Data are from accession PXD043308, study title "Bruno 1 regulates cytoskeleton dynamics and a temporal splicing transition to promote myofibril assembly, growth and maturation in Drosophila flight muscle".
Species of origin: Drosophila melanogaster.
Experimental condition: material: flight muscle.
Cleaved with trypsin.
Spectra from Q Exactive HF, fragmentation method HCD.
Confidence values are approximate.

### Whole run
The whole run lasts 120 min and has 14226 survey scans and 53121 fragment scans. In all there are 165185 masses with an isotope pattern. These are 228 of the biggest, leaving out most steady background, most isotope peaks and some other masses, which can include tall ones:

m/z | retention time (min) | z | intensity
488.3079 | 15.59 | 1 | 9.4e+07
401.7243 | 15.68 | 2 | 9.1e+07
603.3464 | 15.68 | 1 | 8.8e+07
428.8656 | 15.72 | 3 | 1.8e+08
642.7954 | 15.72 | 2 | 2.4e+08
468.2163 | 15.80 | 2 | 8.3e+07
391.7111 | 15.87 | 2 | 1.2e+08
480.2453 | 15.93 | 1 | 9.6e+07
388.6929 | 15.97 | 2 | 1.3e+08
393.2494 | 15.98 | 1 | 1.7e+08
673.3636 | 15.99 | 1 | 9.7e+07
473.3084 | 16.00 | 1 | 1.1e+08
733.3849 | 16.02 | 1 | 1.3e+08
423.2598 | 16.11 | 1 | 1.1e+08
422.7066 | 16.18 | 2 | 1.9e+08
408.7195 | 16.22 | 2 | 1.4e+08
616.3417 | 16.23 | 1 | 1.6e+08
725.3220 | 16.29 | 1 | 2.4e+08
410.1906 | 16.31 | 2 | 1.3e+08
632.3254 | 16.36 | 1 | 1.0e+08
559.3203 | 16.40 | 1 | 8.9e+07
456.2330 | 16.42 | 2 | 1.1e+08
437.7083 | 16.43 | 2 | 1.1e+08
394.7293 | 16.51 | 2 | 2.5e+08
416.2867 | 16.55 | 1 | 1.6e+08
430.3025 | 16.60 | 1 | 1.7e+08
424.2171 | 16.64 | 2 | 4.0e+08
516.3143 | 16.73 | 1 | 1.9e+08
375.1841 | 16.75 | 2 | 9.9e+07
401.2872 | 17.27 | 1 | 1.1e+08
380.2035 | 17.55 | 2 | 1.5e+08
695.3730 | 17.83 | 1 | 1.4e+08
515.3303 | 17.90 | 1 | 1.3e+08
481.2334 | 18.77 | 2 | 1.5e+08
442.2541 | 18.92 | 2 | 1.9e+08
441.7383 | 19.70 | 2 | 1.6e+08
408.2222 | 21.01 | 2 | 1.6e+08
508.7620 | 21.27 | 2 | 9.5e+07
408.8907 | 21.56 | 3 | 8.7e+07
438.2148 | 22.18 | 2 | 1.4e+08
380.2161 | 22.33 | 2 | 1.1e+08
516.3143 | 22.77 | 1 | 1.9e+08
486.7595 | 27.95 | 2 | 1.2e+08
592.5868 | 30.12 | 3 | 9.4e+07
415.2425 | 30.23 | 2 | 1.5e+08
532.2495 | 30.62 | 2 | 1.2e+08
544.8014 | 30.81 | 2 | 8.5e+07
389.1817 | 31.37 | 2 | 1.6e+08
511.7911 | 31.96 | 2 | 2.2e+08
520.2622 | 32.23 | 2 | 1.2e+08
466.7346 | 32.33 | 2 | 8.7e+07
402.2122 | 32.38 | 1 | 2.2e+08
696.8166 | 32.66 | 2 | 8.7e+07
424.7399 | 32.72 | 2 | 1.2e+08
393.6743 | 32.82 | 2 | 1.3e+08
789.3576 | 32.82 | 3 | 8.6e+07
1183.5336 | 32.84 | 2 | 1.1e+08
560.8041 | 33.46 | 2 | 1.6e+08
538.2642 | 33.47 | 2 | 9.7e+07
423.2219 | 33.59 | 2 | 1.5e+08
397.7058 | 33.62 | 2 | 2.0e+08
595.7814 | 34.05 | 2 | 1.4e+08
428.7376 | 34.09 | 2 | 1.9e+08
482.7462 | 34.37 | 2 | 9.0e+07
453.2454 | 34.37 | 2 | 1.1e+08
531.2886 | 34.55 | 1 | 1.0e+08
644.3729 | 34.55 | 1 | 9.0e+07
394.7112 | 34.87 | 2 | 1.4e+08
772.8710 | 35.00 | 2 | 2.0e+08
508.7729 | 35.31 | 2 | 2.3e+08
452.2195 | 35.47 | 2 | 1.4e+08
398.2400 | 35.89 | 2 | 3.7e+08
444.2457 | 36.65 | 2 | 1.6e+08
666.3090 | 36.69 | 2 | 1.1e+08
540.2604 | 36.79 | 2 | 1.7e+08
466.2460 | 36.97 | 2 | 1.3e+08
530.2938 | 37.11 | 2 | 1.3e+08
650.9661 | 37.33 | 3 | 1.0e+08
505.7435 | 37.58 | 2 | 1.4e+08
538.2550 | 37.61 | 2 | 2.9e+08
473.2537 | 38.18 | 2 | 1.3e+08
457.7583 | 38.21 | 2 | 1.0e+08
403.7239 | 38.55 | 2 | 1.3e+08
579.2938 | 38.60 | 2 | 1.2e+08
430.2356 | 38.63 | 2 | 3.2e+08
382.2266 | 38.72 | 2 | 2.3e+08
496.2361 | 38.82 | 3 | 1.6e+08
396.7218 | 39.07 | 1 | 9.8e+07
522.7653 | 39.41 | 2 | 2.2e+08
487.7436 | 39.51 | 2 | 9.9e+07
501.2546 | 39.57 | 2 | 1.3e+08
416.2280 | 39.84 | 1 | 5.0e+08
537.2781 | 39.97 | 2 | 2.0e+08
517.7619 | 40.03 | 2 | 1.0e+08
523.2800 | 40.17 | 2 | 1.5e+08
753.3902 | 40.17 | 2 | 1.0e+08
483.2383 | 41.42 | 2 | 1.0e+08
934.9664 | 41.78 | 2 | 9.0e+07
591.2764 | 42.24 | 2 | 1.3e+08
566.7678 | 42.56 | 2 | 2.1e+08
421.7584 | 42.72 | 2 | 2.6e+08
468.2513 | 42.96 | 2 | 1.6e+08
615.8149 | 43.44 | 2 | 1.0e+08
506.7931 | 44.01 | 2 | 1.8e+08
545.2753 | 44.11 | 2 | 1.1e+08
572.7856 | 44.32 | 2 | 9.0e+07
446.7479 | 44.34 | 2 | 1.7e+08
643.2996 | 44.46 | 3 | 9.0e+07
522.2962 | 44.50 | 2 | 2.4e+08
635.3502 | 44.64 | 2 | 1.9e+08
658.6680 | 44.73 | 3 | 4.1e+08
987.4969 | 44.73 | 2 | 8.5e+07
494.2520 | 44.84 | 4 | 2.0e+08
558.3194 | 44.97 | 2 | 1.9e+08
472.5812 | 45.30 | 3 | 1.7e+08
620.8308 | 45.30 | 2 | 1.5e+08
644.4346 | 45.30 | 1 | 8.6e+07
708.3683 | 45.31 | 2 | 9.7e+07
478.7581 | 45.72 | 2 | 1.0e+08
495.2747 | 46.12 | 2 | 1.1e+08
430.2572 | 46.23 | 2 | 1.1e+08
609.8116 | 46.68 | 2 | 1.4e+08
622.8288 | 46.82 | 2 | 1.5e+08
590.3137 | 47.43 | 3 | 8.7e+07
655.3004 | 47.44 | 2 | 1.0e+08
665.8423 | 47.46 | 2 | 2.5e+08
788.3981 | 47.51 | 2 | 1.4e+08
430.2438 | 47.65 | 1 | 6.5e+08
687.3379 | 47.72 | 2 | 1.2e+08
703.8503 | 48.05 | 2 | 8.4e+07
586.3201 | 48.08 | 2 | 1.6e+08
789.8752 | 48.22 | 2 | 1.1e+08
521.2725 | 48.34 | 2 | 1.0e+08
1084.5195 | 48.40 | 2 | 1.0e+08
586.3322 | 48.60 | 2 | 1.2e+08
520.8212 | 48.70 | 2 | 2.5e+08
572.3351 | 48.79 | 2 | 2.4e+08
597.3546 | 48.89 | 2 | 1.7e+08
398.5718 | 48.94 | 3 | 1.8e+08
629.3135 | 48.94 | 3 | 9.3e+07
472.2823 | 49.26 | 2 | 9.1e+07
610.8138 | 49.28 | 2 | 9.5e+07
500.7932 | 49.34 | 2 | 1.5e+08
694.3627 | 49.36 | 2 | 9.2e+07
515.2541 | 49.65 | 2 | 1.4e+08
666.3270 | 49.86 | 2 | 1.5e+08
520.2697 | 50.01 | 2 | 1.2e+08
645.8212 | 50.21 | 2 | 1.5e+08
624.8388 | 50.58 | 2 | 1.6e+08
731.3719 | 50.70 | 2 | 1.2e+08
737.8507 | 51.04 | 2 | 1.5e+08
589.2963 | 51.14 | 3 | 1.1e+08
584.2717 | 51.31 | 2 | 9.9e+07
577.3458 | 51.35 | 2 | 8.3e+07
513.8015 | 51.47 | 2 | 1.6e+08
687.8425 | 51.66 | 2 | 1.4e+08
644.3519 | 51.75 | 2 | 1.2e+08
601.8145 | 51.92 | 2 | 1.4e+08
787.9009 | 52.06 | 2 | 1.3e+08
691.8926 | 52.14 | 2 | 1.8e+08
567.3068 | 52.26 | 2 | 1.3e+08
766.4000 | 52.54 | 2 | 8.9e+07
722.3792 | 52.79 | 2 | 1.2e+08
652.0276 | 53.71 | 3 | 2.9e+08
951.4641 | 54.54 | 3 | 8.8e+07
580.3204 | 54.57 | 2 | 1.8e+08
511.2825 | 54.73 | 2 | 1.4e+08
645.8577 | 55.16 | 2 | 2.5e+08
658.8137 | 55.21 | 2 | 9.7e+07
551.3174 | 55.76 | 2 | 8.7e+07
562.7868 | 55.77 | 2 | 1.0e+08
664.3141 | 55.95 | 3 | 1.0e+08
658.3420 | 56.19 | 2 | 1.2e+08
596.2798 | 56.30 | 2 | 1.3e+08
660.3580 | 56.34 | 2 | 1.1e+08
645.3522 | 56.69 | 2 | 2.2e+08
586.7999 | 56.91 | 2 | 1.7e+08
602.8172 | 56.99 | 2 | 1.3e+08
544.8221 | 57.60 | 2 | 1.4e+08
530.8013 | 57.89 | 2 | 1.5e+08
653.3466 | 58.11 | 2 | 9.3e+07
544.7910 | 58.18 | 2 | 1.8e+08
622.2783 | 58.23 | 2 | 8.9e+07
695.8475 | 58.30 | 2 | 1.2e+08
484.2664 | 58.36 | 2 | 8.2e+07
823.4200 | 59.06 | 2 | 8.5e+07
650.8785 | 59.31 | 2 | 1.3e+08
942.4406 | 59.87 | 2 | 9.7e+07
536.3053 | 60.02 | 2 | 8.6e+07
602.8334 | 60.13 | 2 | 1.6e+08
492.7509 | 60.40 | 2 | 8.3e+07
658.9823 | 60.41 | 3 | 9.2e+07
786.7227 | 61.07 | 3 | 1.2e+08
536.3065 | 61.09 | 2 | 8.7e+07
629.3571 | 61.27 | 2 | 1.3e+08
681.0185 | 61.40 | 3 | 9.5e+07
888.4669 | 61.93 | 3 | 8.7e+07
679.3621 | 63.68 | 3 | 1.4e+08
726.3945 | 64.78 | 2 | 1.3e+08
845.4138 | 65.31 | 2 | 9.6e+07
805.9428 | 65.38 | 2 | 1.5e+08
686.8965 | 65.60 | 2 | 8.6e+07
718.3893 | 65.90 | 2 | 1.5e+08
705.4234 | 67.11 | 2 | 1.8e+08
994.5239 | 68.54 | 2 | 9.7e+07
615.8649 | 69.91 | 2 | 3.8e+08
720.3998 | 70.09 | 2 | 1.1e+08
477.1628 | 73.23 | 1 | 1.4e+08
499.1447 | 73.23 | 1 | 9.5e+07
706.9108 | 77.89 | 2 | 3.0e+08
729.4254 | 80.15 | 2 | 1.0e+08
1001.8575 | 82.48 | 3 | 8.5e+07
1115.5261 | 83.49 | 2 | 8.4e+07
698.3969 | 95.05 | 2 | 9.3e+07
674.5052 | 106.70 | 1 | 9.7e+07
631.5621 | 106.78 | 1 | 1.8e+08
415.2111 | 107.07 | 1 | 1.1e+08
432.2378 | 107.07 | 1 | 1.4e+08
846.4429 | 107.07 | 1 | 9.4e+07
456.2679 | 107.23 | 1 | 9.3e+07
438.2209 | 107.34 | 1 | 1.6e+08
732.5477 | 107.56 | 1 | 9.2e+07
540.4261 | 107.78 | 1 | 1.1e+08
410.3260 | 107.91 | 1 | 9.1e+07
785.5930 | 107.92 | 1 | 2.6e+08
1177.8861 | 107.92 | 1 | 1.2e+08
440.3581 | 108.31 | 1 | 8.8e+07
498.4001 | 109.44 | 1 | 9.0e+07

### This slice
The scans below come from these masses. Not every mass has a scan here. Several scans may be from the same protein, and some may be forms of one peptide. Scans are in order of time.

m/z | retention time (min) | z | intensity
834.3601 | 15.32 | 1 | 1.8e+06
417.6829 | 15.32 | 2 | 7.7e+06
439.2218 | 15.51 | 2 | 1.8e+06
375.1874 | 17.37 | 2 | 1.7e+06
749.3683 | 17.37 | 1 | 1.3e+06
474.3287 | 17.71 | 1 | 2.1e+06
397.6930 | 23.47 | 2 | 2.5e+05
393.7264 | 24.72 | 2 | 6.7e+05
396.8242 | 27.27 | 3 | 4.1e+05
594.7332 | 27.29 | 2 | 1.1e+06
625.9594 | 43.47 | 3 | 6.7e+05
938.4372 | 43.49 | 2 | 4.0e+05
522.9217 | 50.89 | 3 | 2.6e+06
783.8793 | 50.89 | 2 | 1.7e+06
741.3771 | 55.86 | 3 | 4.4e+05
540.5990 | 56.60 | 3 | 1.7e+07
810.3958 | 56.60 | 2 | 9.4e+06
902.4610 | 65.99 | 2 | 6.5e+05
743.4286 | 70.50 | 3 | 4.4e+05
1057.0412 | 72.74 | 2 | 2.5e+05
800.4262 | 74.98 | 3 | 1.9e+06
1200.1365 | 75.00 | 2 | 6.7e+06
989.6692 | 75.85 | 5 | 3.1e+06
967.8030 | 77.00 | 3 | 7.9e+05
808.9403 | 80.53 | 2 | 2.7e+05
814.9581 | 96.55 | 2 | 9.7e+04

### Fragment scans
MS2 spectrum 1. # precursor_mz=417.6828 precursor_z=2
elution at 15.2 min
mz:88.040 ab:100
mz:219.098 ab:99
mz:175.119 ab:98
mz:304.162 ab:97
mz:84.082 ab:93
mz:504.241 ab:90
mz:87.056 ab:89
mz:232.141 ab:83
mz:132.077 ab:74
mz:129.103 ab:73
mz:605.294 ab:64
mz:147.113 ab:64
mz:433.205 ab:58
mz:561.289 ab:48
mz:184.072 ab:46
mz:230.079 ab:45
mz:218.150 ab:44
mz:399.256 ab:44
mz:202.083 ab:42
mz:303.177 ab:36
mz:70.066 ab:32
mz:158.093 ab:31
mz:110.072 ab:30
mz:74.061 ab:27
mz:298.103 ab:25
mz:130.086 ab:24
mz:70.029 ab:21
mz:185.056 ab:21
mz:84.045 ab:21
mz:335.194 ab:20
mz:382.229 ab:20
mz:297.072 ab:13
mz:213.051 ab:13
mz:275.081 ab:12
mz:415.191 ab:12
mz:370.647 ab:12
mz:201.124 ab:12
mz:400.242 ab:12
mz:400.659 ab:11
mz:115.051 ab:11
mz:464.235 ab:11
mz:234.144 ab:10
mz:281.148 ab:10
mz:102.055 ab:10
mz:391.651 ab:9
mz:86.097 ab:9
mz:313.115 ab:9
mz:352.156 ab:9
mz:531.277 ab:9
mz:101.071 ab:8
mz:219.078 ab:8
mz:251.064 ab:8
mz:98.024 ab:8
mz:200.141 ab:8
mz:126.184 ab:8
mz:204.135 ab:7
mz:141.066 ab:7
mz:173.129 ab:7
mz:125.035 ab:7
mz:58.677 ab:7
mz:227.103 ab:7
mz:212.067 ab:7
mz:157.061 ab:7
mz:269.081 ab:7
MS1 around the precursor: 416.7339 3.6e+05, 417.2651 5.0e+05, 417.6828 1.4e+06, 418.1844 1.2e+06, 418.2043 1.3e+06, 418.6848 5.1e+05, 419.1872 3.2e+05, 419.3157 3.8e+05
Proposed peptide: NDTAEER, high, 99%
Assignments:
74.06	imm T
84.05	imm E-H2O
87.06	a1+
88.04	imm D
102.06	imm E
158.09	y1-NH3+
175.12	y1+
202.08	a2+
212.07	b2-H2O+
213.05	b2-NH3+
230.08	b2+
304.16	y2+
313.12	b3-H2O+
415.19	y3-H2O+
433.21	y3+
504.24	y4+
605.29	y5+

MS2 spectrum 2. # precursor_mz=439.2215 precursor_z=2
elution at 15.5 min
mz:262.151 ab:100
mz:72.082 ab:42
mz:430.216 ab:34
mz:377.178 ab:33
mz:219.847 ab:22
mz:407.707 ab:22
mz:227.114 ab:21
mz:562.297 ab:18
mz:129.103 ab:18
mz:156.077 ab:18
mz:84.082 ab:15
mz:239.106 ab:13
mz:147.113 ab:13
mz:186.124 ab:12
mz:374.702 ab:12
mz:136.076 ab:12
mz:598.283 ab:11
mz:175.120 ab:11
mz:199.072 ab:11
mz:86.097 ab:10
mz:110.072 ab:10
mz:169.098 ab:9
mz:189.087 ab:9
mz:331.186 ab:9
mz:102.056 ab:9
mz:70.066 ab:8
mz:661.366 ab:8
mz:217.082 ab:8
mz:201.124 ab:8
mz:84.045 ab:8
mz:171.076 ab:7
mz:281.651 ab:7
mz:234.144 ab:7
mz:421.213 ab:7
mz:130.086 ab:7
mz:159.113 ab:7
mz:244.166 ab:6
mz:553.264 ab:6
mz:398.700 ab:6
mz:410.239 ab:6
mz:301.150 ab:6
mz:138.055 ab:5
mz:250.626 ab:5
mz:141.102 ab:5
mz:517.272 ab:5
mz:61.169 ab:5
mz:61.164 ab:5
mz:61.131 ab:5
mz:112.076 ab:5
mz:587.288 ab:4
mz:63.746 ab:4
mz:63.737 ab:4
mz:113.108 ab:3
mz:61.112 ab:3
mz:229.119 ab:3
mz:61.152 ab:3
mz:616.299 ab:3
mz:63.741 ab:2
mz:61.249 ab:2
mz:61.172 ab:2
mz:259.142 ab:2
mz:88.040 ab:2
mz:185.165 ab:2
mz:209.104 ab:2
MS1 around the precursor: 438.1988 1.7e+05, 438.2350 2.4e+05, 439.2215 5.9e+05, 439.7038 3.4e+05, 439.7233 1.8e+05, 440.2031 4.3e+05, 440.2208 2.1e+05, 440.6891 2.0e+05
Proposed peptide: ESVK[+57.0215]DSR, medium, 75%
Assignments:
72.08	imm V
84.05	imm E-H2O
88.04	imm D
102.06	a1+
175.12	y1+
189.09	a2+
199.07	b2-H2O+
217.08	b2+
262.15	y2+
281.65	y4++
301.15	internal K[+57.0215]D
331.19	y5++
374.70	y6++
377.18	y3+
430.22	precursor-H2O++
562.30	y4+
598.28	b5-H2O+
616.30	b5+
661.37	y5+

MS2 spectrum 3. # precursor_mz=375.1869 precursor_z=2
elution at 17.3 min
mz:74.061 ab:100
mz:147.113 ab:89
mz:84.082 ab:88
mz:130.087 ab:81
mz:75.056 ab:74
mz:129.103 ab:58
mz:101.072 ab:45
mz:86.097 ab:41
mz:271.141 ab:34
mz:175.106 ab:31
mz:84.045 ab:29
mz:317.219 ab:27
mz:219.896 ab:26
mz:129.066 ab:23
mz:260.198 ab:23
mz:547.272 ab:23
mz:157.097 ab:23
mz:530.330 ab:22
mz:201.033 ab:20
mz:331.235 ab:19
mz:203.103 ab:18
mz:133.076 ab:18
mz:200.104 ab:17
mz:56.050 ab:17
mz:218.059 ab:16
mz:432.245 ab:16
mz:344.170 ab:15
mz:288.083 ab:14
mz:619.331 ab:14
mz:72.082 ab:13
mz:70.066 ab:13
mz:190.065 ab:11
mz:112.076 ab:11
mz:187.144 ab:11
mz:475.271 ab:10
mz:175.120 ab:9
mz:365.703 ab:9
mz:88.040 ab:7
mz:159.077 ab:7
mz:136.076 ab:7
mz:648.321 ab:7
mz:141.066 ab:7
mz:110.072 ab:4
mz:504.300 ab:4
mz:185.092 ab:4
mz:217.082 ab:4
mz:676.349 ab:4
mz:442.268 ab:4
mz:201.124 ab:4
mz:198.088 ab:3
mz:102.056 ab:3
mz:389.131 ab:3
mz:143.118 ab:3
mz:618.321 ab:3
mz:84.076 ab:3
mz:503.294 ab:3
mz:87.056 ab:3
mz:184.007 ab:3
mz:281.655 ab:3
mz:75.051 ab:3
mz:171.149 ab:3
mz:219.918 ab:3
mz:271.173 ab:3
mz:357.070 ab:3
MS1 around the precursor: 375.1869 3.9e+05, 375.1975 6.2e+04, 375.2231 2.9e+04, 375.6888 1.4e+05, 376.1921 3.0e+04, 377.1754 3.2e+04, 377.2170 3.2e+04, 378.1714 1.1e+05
Proposed peptide: TTDDGLK, high, 99%
Assignments:
74.06	a1+
84.08	imm K-NH3
86.10	imm L/I
88.04	imm D
129.10	y1-H2O+
130.09	y1-NH3+
147.11	y1+
175.11	a2+
185.09	b2-H2O+
203.10	b2+
260.20	y2+
288.08	internal DDG
317.22	y3+
389.13	internal TDDG
432.25	y4+
547.27	y5+
648.32	y6+

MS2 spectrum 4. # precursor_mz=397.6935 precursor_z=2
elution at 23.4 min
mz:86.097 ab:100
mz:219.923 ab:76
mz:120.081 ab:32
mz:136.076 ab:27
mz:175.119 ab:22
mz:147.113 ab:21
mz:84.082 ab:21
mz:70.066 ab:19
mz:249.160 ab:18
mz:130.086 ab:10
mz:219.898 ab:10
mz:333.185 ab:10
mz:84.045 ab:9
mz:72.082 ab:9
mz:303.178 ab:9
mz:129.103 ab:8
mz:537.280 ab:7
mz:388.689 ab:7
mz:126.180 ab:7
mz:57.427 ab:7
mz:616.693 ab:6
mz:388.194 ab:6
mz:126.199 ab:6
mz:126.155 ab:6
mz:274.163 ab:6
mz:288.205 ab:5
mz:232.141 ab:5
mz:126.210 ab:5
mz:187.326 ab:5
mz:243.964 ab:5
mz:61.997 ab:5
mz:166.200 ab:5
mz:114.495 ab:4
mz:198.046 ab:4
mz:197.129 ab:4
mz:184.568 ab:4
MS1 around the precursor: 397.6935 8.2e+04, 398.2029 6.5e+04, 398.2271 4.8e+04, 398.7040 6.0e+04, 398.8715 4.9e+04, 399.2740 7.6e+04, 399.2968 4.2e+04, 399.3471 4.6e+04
Proposed peptide: QEGFTGR, low, 60%
Assignments:
84.05	imm E-H2O
120.08	imm F
175.12	y1+
232.14	y2+
333.19	y3+
388.69	precursor-H2O++
537.28	y5+

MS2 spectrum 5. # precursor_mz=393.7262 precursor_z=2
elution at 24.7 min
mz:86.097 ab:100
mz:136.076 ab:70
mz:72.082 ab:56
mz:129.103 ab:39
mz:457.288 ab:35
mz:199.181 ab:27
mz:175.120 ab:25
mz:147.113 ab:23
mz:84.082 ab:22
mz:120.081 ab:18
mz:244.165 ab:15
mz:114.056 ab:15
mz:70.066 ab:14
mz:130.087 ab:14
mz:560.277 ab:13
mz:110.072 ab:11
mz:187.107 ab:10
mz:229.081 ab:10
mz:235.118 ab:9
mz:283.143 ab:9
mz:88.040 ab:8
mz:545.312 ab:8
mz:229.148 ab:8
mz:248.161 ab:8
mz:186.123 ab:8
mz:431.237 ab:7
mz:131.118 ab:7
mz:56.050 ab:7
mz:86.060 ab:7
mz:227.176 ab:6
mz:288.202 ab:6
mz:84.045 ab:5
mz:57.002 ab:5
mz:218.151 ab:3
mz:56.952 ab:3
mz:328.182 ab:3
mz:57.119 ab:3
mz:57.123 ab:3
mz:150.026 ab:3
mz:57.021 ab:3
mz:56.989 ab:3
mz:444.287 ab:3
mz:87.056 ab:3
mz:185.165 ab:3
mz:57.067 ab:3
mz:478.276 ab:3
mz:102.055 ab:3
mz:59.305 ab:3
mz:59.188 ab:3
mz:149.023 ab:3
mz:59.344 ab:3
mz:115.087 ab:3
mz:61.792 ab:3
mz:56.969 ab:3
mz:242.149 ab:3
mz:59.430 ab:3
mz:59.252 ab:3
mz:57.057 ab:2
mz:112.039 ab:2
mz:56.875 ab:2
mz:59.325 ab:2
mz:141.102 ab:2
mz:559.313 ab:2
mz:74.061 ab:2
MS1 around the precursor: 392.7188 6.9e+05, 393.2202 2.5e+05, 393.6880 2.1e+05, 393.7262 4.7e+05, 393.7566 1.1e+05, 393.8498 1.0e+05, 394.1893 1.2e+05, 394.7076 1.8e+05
Proposed peptide: IIEAAGGR, fairly high, 85%
Assignments:
84.05	imm E-H2O
86.10	imm L/I
102.06	imm E
175.12	y1+
199.18	a2+
227.18	b2+
328.18	y7-H2O++
431.24	y5+
560.28	y6+

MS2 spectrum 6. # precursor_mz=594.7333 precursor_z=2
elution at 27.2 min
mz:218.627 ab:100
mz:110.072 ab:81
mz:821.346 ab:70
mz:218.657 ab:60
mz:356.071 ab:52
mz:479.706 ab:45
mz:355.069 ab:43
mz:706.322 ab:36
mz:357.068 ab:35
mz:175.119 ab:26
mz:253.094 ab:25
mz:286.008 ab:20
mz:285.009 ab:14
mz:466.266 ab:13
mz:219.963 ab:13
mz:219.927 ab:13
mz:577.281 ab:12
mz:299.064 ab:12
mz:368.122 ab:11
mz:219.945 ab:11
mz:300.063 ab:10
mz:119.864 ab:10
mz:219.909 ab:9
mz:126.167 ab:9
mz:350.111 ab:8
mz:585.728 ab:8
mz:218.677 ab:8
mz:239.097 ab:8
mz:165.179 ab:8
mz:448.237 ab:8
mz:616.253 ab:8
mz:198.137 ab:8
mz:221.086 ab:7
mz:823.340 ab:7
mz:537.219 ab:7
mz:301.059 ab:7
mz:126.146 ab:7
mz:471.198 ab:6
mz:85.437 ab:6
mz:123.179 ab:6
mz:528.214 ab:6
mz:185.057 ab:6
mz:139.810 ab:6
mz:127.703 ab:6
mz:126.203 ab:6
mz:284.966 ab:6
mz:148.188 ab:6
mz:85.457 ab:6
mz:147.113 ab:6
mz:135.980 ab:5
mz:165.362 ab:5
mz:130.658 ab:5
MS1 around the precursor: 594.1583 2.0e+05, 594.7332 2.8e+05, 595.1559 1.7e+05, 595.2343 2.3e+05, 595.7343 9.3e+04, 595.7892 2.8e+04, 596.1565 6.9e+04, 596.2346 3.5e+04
Proposed peptide: DDHDEEC[+57.0215]LR, high, 99%
Assignments:
110.07	imm H
175.12	y1+
350.11	b3-H2O+
368.12	b3+
448.24	y3+
471.20	y7-NH3++
479.71	y7++
528.21	y8-H2O++
537.22	y8++
577.28	y4+
585.73	precursor-H2O++
706.32	y5+
821.35	y6+

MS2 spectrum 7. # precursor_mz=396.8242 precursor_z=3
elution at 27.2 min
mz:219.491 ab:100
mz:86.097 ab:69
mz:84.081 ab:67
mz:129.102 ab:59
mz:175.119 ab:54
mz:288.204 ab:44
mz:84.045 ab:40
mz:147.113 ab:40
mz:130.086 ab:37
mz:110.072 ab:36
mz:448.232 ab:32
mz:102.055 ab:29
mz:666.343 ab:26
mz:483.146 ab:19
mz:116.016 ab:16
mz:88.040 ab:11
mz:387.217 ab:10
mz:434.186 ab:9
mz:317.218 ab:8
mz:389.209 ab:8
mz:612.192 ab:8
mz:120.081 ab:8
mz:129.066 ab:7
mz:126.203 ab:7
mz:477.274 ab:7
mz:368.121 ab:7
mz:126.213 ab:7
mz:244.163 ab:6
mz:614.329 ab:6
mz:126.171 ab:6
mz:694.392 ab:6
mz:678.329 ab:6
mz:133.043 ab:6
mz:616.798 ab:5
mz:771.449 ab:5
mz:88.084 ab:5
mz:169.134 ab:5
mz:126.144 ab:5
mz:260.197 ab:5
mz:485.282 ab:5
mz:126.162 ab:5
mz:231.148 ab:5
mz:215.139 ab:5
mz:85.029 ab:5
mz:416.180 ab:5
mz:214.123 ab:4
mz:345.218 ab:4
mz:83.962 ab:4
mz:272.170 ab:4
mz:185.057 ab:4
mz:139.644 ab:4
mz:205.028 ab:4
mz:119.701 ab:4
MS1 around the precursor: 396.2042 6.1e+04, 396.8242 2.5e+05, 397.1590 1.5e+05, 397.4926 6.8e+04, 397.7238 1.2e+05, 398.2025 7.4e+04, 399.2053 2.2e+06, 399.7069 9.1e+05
The same neutral mass as scan 6, in a different charge state and at about the same time. Recurring here: scan 6's b3+, y1+ and y3+.
Proposed peptide: DDHDEEC[+57.0215]LR, high, 99%
Assignments:
84.05	imm E-H2O
86.10	imm L/I
88.04	a1+
102.06	imm E
110.07	imm H
133.04	imm C(cam)
175.12	y1+
288.20	y2+
368.12	b3+
448.23	y3+
483.15	b4+
612.19	b5+

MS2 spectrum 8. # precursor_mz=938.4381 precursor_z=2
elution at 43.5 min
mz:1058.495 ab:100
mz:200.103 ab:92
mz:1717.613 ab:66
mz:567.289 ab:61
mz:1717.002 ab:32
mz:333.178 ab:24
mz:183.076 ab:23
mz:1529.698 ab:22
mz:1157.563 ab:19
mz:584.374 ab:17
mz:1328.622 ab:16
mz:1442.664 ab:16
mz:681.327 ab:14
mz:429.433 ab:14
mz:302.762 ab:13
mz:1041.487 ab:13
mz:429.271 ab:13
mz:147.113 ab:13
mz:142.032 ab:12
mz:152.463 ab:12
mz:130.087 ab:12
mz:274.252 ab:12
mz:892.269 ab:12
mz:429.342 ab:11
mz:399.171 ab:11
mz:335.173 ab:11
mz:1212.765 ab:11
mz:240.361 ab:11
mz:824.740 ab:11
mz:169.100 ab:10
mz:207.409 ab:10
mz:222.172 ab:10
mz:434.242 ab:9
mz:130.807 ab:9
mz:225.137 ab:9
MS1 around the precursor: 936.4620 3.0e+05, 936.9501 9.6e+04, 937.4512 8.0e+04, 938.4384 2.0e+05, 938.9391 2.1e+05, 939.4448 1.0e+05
Proposed peptide: AQFSNGNVTFENPHGEK, high, 99%
Assignments:
130.09	y1-NH3+
147.11	y1+
183.08	b2-NH3+
200.10	b2+
333.18	y3+
567.29	y5+
681.33	y6+
1058.50	y9+
1157.56	y10+
1328.62	y12+
1442.66	y13+
1529.70	y14+

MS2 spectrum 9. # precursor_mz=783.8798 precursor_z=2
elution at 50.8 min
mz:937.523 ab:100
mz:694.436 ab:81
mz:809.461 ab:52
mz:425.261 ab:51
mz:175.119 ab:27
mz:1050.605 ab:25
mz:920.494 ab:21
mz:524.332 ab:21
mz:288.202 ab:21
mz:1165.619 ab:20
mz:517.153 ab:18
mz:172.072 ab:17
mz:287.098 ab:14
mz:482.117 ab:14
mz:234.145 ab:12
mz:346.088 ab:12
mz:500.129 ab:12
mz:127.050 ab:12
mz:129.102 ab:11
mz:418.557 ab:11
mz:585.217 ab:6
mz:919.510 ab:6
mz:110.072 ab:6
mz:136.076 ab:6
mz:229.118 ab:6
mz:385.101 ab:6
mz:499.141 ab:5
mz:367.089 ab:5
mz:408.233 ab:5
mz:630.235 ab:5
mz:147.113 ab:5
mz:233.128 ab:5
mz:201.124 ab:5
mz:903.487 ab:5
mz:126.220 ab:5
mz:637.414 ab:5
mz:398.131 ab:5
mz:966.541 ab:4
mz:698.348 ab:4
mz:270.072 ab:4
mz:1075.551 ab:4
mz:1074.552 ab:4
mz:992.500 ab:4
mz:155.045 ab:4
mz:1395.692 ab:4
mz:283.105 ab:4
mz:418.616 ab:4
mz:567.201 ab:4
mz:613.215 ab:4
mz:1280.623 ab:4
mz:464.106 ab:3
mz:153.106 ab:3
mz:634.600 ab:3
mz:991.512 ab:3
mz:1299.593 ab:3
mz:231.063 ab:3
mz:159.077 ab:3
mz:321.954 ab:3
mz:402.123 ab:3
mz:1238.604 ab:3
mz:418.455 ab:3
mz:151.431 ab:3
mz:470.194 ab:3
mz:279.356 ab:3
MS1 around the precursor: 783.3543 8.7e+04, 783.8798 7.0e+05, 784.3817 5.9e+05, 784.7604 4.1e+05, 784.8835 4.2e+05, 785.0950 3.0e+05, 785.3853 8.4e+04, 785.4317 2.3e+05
Proposed peptide: GNDDDIQDGLVHIR, high, 99%
Assignments:
110.07	imm H
155.05	b2-NH3+
172.07	b2+
175.12	y1+
201.12	internal DI-CO
229.12	internal DI
231.06	internal DD
270.07	b3-NH3+
287.10	b3+
288.20	y2+
346.09	internal DDD
385.10	b4-NH3+
402.12	b4+
408.23	y3-NH3+
425.26	y3+
499.14	b5-H2O+
500.13	b5-NH3+
517.15	b5+
524.33	y4+
613.22	b6-NH3+
630.24	b6+
637.41	y5+
694.44	y6+
698.35	y12++
809.46	y7+
919.51	y8-H2O+
920.49	y8-NH3+
937.52	y8+
1050.61	y9+
1395.69	y12+

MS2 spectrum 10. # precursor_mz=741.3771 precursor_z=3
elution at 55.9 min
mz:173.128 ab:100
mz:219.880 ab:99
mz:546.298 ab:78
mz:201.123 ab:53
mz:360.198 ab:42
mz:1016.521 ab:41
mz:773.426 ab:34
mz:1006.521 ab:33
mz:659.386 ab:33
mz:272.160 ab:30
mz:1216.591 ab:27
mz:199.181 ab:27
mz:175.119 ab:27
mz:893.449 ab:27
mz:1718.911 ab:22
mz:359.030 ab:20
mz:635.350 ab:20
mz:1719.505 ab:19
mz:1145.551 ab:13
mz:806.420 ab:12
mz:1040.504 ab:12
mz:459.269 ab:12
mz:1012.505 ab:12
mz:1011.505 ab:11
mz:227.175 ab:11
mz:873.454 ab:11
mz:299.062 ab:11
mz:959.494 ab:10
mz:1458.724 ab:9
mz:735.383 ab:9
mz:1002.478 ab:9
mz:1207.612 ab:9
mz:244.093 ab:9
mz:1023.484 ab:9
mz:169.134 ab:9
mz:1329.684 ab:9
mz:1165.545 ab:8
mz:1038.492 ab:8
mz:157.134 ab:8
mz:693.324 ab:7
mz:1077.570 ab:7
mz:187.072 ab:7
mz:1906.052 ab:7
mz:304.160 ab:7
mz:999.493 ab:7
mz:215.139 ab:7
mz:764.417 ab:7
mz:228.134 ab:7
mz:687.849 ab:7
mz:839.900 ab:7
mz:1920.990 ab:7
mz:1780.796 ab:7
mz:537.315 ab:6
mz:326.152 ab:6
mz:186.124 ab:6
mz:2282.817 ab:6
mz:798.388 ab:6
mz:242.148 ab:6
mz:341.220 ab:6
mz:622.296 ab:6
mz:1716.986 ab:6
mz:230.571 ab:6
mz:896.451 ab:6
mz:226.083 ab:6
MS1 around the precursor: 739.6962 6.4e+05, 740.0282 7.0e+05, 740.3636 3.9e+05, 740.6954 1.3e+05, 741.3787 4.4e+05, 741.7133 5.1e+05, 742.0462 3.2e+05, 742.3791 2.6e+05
Proposed peptide: SLAAGLNHEIAEGGENLSVGQR, high, 99%
Assignments:
173.13	a2+
175.12	y1+
187.07	internal EG
201.12	b2+
226.08	internal EN-H2O
228.13	internal LN
242.15	internal AGL
244.09	internal EN
272.16	b3+
360.20	y3+
459.27	y4+
546.30	y5+
659.39	y6+
735.38	precursor-H2O+++
764.42	b8+
773.43	y7+
798.39	y15++
893.45	b9+
959.49	y9+
999.49	y10-NH3+
1006.52	b10+
1011.51	y20++
1016.52	y10+
1077.57	b11+
1145.55	y11+
1216.59	y12+
1329.68	y13+
1458.72	y14+

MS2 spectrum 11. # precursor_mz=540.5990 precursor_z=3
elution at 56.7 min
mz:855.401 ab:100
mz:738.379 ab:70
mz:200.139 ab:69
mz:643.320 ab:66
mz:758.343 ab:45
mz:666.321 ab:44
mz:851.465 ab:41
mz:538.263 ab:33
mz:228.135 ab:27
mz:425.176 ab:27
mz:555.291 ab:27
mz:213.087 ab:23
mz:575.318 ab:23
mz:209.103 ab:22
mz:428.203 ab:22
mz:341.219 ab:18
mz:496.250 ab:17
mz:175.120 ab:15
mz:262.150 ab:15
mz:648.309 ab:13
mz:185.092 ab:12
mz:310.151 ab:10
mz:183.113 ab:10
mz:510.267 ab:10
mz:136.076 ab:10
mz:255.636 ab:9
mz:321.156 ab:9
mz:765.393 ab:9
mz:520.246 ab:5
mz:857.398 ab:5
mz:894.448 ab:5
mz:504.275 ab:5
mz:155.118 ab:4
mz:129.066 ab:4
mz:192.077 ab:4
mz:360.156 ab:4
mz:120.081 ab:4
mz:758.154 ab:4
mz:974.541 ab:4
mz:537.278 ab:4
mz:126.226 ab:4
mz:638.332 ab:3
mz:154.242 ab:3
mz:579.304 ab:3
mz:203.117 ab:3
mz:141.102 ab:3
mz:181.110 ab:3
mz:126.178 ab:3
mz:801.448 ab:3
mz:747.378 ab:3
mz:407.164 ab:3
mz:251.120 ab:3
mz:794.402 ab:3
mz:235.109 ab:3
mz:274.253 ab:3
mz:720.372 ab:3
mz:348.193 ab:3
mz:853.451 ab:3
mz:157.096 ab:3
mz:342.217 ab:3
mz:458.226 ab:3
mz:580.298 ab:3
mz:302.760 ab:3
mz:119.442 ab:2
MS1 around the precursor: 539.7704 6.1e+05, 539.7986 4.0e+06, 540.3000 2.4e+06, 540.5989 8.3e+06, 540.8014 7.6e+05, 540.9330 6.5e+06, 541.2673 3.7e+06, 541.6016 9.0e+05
Proposed peptide: AHTDLQVPDFSAYR, high, 99%
Assignments:
120.08	imm F
136.08	imm Y
175.12	y1+
181.11	a2+
185.09	internal PD-CO
200.14	internal QV-CO
209.10	b2+
213.09	internal PD
228.14	internal QV
235.11	internal FS
310.15	b3+
321.16	y2-NH3+
341.22	internal LQV
360.16	internal PDF
407.16	b4-H2O+
425.18	b4+
428.20	y7++
458.23	internal TDLQ
496.25	y4+
510.27	a5+
520.25	b5-H2O+
538.26	b5+
643.32	y5+
648.31	b6-H2O+
666.32	b6+
747.38	b7-H2O+
758.34	y6+
765.39	b7+
855.40	y7+

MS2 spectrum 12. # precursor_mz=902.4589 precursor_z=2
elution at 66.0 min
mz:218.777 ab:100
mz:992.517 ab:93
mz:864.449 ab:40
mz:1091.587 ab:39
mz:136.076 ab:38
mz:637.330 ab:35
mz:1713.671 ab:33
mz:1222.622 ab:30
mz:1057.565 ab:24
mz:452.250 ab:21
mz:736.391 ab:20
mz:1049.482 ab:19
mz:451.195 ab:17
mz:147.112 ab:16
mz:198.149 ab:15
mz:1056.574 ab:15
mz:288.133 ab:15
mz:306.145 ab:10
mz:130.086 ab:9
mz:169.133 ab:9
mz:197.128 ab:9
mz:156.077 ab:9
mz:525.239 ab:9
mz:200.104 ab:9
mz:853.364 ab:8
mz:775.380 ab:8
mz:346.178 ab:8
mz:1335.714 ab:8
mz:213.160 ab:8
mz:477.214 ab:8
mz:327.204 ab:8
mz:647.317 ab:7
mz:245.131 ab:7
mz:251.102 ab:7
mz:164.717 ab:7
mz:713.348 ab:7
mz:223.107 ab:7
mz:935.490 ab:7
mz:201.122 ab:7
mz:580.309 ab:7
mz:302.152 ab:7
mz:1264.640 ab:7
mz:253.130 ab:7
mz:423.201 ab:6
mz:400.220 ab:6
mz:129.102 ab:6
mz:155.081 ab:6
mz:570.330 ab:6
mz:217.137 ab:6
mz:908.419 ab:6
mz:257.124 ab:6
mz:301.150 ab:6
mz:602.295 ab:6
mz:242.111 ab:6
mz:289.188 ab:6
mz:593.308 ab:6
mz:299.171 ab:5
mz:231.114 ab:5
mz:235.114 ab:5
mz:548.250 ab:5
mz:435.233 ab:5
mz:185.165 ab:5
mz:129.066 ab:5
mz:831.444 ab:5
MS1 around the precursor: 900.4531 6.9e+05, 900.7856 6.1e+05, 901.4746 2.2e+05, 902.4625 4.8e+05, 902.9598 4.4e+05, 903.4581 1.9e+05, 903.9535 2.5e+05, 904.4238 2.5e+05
Proposed peptide: AFSYLMVGAGAVGGAYAAK, high, 99%
Assignments:
129.07	internal GA
129.10	y1-H2O+
130.09	y1-NH3+
136.08	imm Y
147.11	y1+
200.10	internal AGA
201.12	y2-NH3+
217.14	internal LM-CO
223.11	internal SY-CO
231.11	internal MV
245.13	internal LM
251.10	internal SY
257.12	internal GAGA
288.13	b3-H2O+
289.19	y3+
299.17	internal AGAV
306.15	b3+
451.20	b4-H2O+
452.25	y4+
580.31	y6+
637.33	y7+
736.39	y8+
864.45	y10+
935.49	y11+
992.52	y12+
1091.59	y13+
1222.62	y14+
1335.71	y15+

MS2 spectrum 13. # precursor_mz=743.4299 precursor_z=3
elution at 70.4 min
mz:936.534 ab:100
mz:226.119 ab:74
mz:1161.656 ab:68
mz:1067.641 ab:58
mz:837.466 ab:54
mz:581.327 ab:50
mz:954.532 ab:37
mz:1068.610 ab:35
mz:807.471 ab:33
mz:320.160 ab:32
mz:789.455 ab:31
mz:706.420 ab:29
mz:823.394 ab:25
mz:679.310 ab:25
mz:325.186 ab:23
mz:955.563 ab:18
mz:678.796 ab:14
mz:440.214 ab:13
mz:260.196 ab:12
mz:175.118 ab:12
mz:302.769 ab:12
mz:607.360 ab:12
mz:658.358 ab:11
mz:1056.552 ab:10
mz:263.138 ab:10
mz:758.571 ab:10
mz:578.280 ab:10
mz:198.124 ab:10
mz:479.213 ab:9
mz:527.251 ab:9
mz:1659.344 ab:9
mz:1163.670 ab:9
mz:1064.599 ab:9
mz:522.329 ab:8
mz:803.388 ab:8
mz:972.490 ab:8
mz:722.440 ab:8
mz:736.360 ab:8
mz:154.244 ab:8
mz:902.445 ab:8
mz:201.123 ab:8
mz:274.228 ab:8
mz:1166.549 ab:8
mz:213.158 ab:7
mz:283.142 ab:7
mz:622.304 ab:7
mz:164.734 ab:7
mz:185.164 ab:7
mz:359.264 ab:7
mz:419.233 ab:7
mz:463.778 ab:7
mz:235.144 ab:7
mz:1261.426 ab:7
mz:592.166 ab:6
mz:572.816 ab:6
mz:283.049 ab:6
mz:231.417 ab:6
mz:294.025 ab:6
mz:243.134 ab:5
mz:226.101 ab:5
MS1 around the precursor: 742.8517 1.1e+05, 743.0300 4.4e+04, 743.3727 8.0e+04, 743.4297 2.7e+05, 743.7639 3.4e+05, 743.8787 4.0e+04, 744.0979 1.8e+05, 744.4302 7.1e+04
Proposed peptide: VLVTHGVTFLPQVDSIYVIK, high, 99%
Assignments:
185.16	a2+
198.12	internal PQ-CO
201.12	internal VT
213.16	b2+
226.12	internal PQ
235.14	internal YV-CO
260.20	y2+
263.14	internal YV
325.19	internal PQV
359.26	y3+
419.23	y7++
440.21	internal PQVD
479.21	internal DSIY
522.33	y4+
572.82	y10-NH3++
581.33	y10++
607.36	b6+
706.42	b7+
722.44	y6+
789.46	b8-H2O+
807.47	b8+
837.47	y7+
936.53	y8+
954.53	b9+
1064.60	y9+
1067.64	b10+
1161.66	y10+

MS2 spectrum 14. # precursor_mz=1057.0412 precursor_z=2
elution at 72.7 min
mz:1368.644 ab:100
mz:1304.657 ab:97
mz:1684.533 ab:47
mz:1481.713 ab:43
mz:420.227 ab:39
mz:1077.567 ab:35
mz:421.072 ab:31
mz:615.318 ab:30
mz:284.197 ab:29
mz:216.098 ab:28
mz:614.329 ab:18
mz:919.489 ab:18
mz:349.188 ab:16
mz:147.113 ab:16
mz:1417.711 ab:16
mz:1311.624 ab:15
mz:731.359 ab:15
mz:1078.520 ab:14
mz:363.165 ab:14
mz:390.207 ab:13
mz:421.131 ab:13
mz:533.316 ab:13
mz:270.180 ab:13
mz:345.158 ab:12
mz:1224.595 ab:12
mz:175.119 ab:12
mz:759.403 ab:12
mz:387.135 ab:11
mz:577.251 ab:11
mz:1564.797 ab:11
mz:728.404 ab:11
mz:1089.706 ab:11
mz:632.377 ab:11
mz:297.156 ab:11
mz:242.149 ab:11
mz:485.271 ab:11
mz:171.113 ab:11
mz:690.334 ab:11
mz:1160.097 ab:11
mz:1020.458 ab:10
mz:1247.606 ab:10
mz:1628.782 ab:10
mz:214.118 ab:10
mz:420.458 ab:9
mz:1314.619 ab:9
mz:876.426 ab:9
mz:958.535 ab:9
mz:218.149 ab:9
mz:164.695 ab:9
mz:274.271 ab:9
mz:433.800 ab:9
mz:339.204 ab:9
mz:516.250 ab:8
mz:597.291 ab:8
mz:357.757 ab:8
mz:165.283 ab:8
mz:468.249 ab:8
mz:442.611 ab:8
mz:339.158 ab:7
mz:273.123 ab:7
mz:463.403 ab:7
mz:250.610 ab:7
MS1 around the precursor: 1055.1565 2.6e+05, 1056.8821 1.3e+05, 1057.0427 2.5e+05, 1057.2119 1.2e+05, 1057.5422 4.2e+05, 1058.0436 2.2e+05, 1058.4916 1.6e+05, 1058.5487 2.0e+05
Proposed peptide: GLVNTFIGSM[+15.9949]SASAEVLAMAK, high, 99%
Assignments:
147.11	y1+
171.11	b2+
214.12	internal VN
216.10	internal NT
218.15	y2+
270.18	b3+
284.20	internal VLA
345.16	internal NTF-H2O
349.19	y3+
363.17	internal NTF
420.23	y4+
468.25	b5-NH3+
485.27	b5+
533.32	y5+
614.33	b6-H2O+
615.32	b6-NH3+
632.38	y6+
728.40	b7-NH3+
919.49	y9+
1077.57	y11+
1224.60	y12+
1304.66	y14-CH4SO+
1311.62	y13+
1368.64	y14+
1481.71	b15+
1564.80	y16-CH4SO+
1628.78	y16+

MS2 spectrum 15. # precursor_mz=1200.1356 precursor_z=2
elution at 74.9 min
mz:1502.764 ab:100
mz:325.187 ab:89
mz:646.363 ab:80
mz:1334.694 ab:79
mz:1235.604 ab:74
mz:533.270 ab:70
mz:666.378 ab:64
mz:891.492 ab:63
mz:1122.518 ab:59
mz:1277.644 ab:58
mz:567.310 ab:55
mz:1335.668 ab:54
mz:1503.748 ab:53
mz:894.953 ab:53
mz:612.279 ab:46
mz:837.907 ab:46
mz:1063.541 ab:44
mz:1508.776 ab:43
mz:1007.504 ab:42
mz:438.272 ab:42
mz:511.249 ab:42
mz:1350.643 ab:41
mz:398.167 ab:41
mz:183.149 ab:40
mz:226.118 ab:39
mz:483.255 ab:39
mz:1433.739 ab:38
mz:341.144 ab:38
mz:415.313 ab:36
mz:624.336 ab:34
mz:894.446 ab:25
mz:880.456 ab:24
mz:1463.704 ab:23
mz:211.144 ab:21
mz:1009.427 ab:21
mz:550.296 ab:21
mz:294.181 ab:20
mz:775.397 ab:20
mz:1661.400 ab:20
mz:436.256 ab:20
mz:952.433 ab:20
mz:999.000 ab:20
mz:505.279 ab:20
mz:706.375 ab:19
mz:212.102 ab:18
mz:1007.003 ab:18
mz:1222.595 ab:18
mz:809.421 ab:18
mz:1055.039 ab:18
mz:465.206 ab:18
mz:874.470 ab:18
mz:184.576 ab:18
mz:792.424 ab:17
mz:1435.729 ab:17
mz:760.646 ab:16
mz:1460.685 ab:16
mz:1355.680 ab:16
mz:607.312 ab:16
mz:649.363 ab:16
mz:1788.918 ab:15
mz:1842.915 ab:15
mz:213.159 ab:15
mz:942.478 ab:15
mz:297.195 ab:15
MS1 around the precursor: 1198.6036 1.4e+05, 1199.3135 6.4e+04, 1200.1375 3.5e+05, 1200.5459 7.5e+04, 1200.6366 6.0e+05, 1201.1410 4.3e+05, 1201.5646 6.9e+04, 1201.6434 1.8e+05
Proposed peptide: GPAPLNLEVPTHEFPNEGLLVVG, high, 99%
Assignments:
226.12	b3+
325.19	internal PLN
341.14	internal PNE
398.17	internal PNEG
436.26	b5+
438.27	internal PLNL
465.21	internal PTHE
511.25	internal PNEGL
533.27	b6-NH3+
550.30	b6+
567.31	internal PLNLE
612.28	internal PTHEF
624.34	internal PNEGLL
646.36	b7-NH3+
666.38	internal PLNLEV
706.38	y13++
775.40	b8-NH3+
792.42	b8+
874.47	b9-NH3+
891.49	b9+
1007.00	b19++
1007.50	b19++ isotope
1055.04	b20-NH3++
1063.54	b20++
1355.68	b13+
1502.76	b14+
1508.78	y14+
1842.92	b17+

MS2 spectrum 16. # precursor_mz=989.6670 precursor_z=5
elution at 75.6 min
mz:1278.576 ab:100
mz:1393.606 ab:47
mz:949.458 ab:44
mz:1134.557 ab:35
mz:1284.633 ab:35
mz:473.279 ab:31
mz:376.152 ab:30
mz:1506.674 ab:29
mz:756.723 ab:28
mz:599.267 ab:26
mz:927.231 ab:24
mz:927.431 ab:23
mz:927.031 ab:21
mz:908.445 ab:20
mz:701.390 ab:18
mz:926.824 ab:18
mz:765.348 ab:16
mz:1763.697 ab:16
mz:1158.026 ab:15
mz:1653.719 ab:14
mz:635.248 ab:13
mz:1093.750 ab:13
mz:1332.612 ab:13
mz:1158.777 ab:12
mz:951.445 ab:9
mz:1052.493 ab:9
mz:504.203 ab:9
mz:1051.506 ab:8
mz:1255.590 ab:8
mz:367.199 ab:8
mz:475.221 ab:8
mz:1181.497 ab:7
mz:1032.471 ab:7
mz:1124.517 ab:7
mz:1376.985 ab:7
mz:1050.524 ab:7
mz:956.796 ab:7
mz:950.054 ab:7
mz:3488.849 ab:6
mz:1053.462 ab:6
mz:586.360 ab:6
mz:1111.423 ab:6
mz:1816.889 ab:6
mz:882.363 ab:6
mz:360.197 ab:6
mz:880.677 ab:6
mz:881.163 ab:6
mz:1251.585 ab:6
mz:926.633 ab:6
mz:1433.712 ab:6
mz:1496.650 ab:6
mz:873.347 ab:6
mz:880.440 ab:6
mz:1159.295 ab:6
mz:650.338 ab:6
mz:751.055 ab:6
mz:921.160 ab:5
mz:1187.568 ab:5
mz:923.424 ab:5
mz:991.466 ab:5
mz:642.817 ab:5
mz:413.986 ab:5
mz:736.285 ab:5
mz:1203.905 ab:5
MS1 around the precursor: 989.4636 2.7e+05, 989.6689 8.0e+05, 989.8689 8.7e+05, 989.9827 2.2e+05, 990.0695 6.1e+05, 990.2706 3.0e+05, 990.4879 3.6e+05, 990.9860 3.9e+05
Proposed peptide: unknown

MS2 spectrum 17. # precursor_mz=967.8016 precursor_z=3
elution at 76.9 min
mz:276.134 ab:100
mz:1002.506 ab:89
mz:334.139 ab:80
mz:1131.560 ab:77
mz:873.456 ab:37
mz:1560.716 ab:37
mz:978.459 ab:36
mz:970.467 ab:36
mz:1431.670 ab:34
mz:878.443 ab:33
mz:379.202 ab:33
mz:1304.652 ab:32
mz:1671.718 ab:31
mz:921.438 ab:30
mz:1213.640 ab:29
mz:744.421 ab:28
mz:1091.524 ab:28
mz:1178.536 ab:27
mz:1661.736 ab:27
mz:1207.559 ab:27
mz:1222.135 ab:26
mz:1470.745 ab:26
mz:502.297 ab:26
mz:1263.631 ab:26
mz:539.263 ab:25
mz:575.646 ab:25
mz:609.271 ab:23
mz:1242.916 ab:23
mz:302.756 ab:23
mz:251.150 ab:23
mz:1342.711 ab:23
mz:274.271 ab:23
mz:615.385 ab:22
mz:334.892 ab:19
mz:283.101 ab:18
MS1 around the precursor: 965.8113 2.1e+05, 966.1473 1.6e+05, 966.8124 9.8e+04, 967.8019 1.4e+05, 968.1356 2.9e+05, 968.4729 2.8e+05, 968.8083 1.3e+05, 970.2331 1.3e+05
Proposed peptide: GAFADFIIQHLQEGNEEEEELNQIK, fairly high, 90%
Assignments:
251.15	internal HL
276.13	b3+
334.14	internal FAD
502.30	y4+
609.27	b6+
615.39	y5+
744.42	y6+
873.46	y7+
1002.51	y8+
1131.56	y9+
1213.64	b11+
1304.65	y22-H2O++
1431.67	y12+
1470.75	b13+
1560.72	y13+
1671.72	y14-NH3+

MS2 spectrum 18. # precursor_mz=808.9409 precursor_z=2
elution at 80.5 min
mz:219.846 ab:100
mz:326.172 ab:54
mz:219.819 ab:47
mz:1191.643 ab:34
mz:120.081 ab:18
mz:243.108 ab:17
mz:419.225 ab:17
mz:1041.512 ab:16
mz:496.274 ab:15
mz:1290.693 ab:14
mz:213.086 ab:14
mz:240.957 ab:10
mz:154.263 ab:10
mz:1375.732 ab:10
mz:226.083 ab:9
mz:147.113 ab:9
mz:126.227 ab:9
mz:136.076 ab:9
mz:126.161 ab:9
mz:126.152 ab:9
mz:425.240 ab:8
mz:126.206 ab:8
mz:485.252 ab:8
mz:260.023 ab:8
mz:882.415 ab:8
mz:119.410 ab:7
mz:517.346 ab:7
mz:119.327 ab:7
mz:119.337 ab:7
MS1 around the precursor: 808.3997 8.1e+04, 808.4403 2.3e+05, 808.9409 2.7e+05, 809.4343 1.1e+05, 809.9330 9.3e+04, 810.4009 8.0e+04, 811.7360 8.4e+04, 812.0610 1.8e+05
Proposed peptide: DPIVAQFAELISQGK at M+1, fairly high, 90%
Assignments:
120.08	imm F
147.11	y1+
213.09	b2+
326.17	b3+
419.23	y4+
425.24	b4+
496.27	b5+
1191.64	y11+
1290.69	y12+

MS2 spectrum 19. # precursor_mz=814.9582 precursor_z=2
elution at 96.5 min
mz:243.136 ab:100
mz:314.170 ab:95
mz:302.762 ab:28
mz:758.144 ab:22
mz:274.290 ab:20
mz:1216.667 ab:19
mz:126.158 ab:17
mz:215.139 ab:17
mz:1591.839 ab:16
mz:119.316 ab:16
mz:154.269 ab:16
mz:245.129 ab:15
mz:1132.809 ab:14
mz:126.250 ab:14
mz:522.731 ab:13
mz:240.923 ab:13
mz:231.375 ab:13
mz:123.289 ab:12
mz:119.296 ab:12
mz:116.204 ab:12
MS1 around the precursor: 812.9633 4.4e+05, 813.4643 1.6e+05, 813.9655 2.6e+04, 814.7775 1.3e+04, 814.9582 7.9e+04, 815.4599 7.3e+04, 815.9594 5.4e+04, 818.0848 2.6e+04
Proposed peptide: LEAVPFFFTLIFGK, low, 60%
Assignments:
215.14	a2+
243.14	b2+
245.13	internal PF
314.17	b3+
1216.67	y10+

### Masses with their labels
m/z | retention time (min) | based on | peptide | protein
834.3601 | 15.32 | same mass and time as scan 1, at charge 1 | NDTAEER | RFeSP
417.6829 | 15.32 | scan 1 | NDTAEER | RFeSP
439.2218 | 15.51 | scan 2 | ESVK[+57.0215]DSR (uncertain) | RFeSP, if the peptide is right
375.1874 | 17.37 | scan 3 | TTDDGLK | Hrb87F
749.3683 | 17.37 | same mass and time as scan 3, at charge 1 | TTDDGLK | Hrb87F
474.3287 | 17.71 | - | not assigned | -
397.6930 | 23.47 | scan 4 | QEGFTGR (uncertain) | EG:22E5.5, if the peptide is right
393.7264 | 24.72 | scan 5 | IIEAAGGR | MRP
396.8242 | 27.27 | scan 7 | DDHDEEC[+57.0215]LR | Hrb87F
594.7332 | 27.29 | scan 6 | DDHDEEC[+57.0215]LR | Hrb87F
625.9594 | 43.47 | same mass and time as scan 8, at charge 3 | AQFSNGNVTFENPHGEK | MRP
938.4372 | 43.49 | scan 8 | AQFSNGNVTFENPHGEK | MRP
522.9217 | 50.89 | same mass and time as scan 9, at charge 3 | GNDDDIQDGLVHIR | eIF1
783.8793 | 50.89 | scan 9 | GNDDDIQDGLVHIR | eIF1
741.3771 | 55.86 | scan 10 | SLAAGLNHEIAEGGENLSVGQR | MRP
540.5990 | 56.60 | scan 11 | AHTDLQVPDFSAYR | RFeSP
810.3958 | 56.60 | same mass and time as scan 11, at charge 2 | AHTDLQVPDFSAYR | RFeSP
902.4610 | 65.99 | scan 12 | AFSYLMVGAGAVGGAYAAK | RFeSP
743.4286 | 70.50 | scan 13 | VLVTHGVTFLPQVDSIYVIK | MRP
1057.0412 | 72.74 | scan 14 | GLVNTFIGSM[+15.9949]SASAEVLAMAK | RFeSP
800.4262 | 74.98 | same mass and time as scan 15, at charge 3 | GPAPLNLEVPTHEFPNEGLLVVG | RFeSP
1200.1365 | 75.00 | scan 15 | GPAPLNLEVPTHEFPNEGLLVVG | RFeSP
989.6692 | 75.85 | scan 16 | not assigned | -
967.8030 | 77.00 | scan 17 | GAFADFIIQHLQEGNEEEEELNQIK | MRP
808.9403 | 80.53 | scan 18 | DPIVAQFAELISQGK at M+1 | EG:22E5.5
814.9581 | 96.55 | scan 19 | LEAVPFFFTLIFGK (uncertain) | EG:22E5.5, if the peptide is right

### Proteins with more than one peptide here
- Scans 1, 11, 12, 14 and 15: 5 peptides of Cytochrome b-c1 complex subunit Rieske, mitochondrial (RFeSP, Q9VQ29). These scans cover residues 36-49, 60-66, 68-107 and 208-230 of its 230 residues. Scan 2 may belong here too.
- Scans 3, 6 and 7: 2 peptides of Heterogeneous nuclear ribonucleoprotein 87F (Hrb87F, P48810). These scans cover residues 35-41 and 124-132 of its 385 residues.
- Scans 5, 8, 10, 13 and 17: 5 peptides of ABC-type glutathione-S-conjugate transporter (MRP, Q7KTC7). These scans cover residues 295-311, 826-845, 863-887, 1359-1366 and 1430-1451 of its 1548 residues.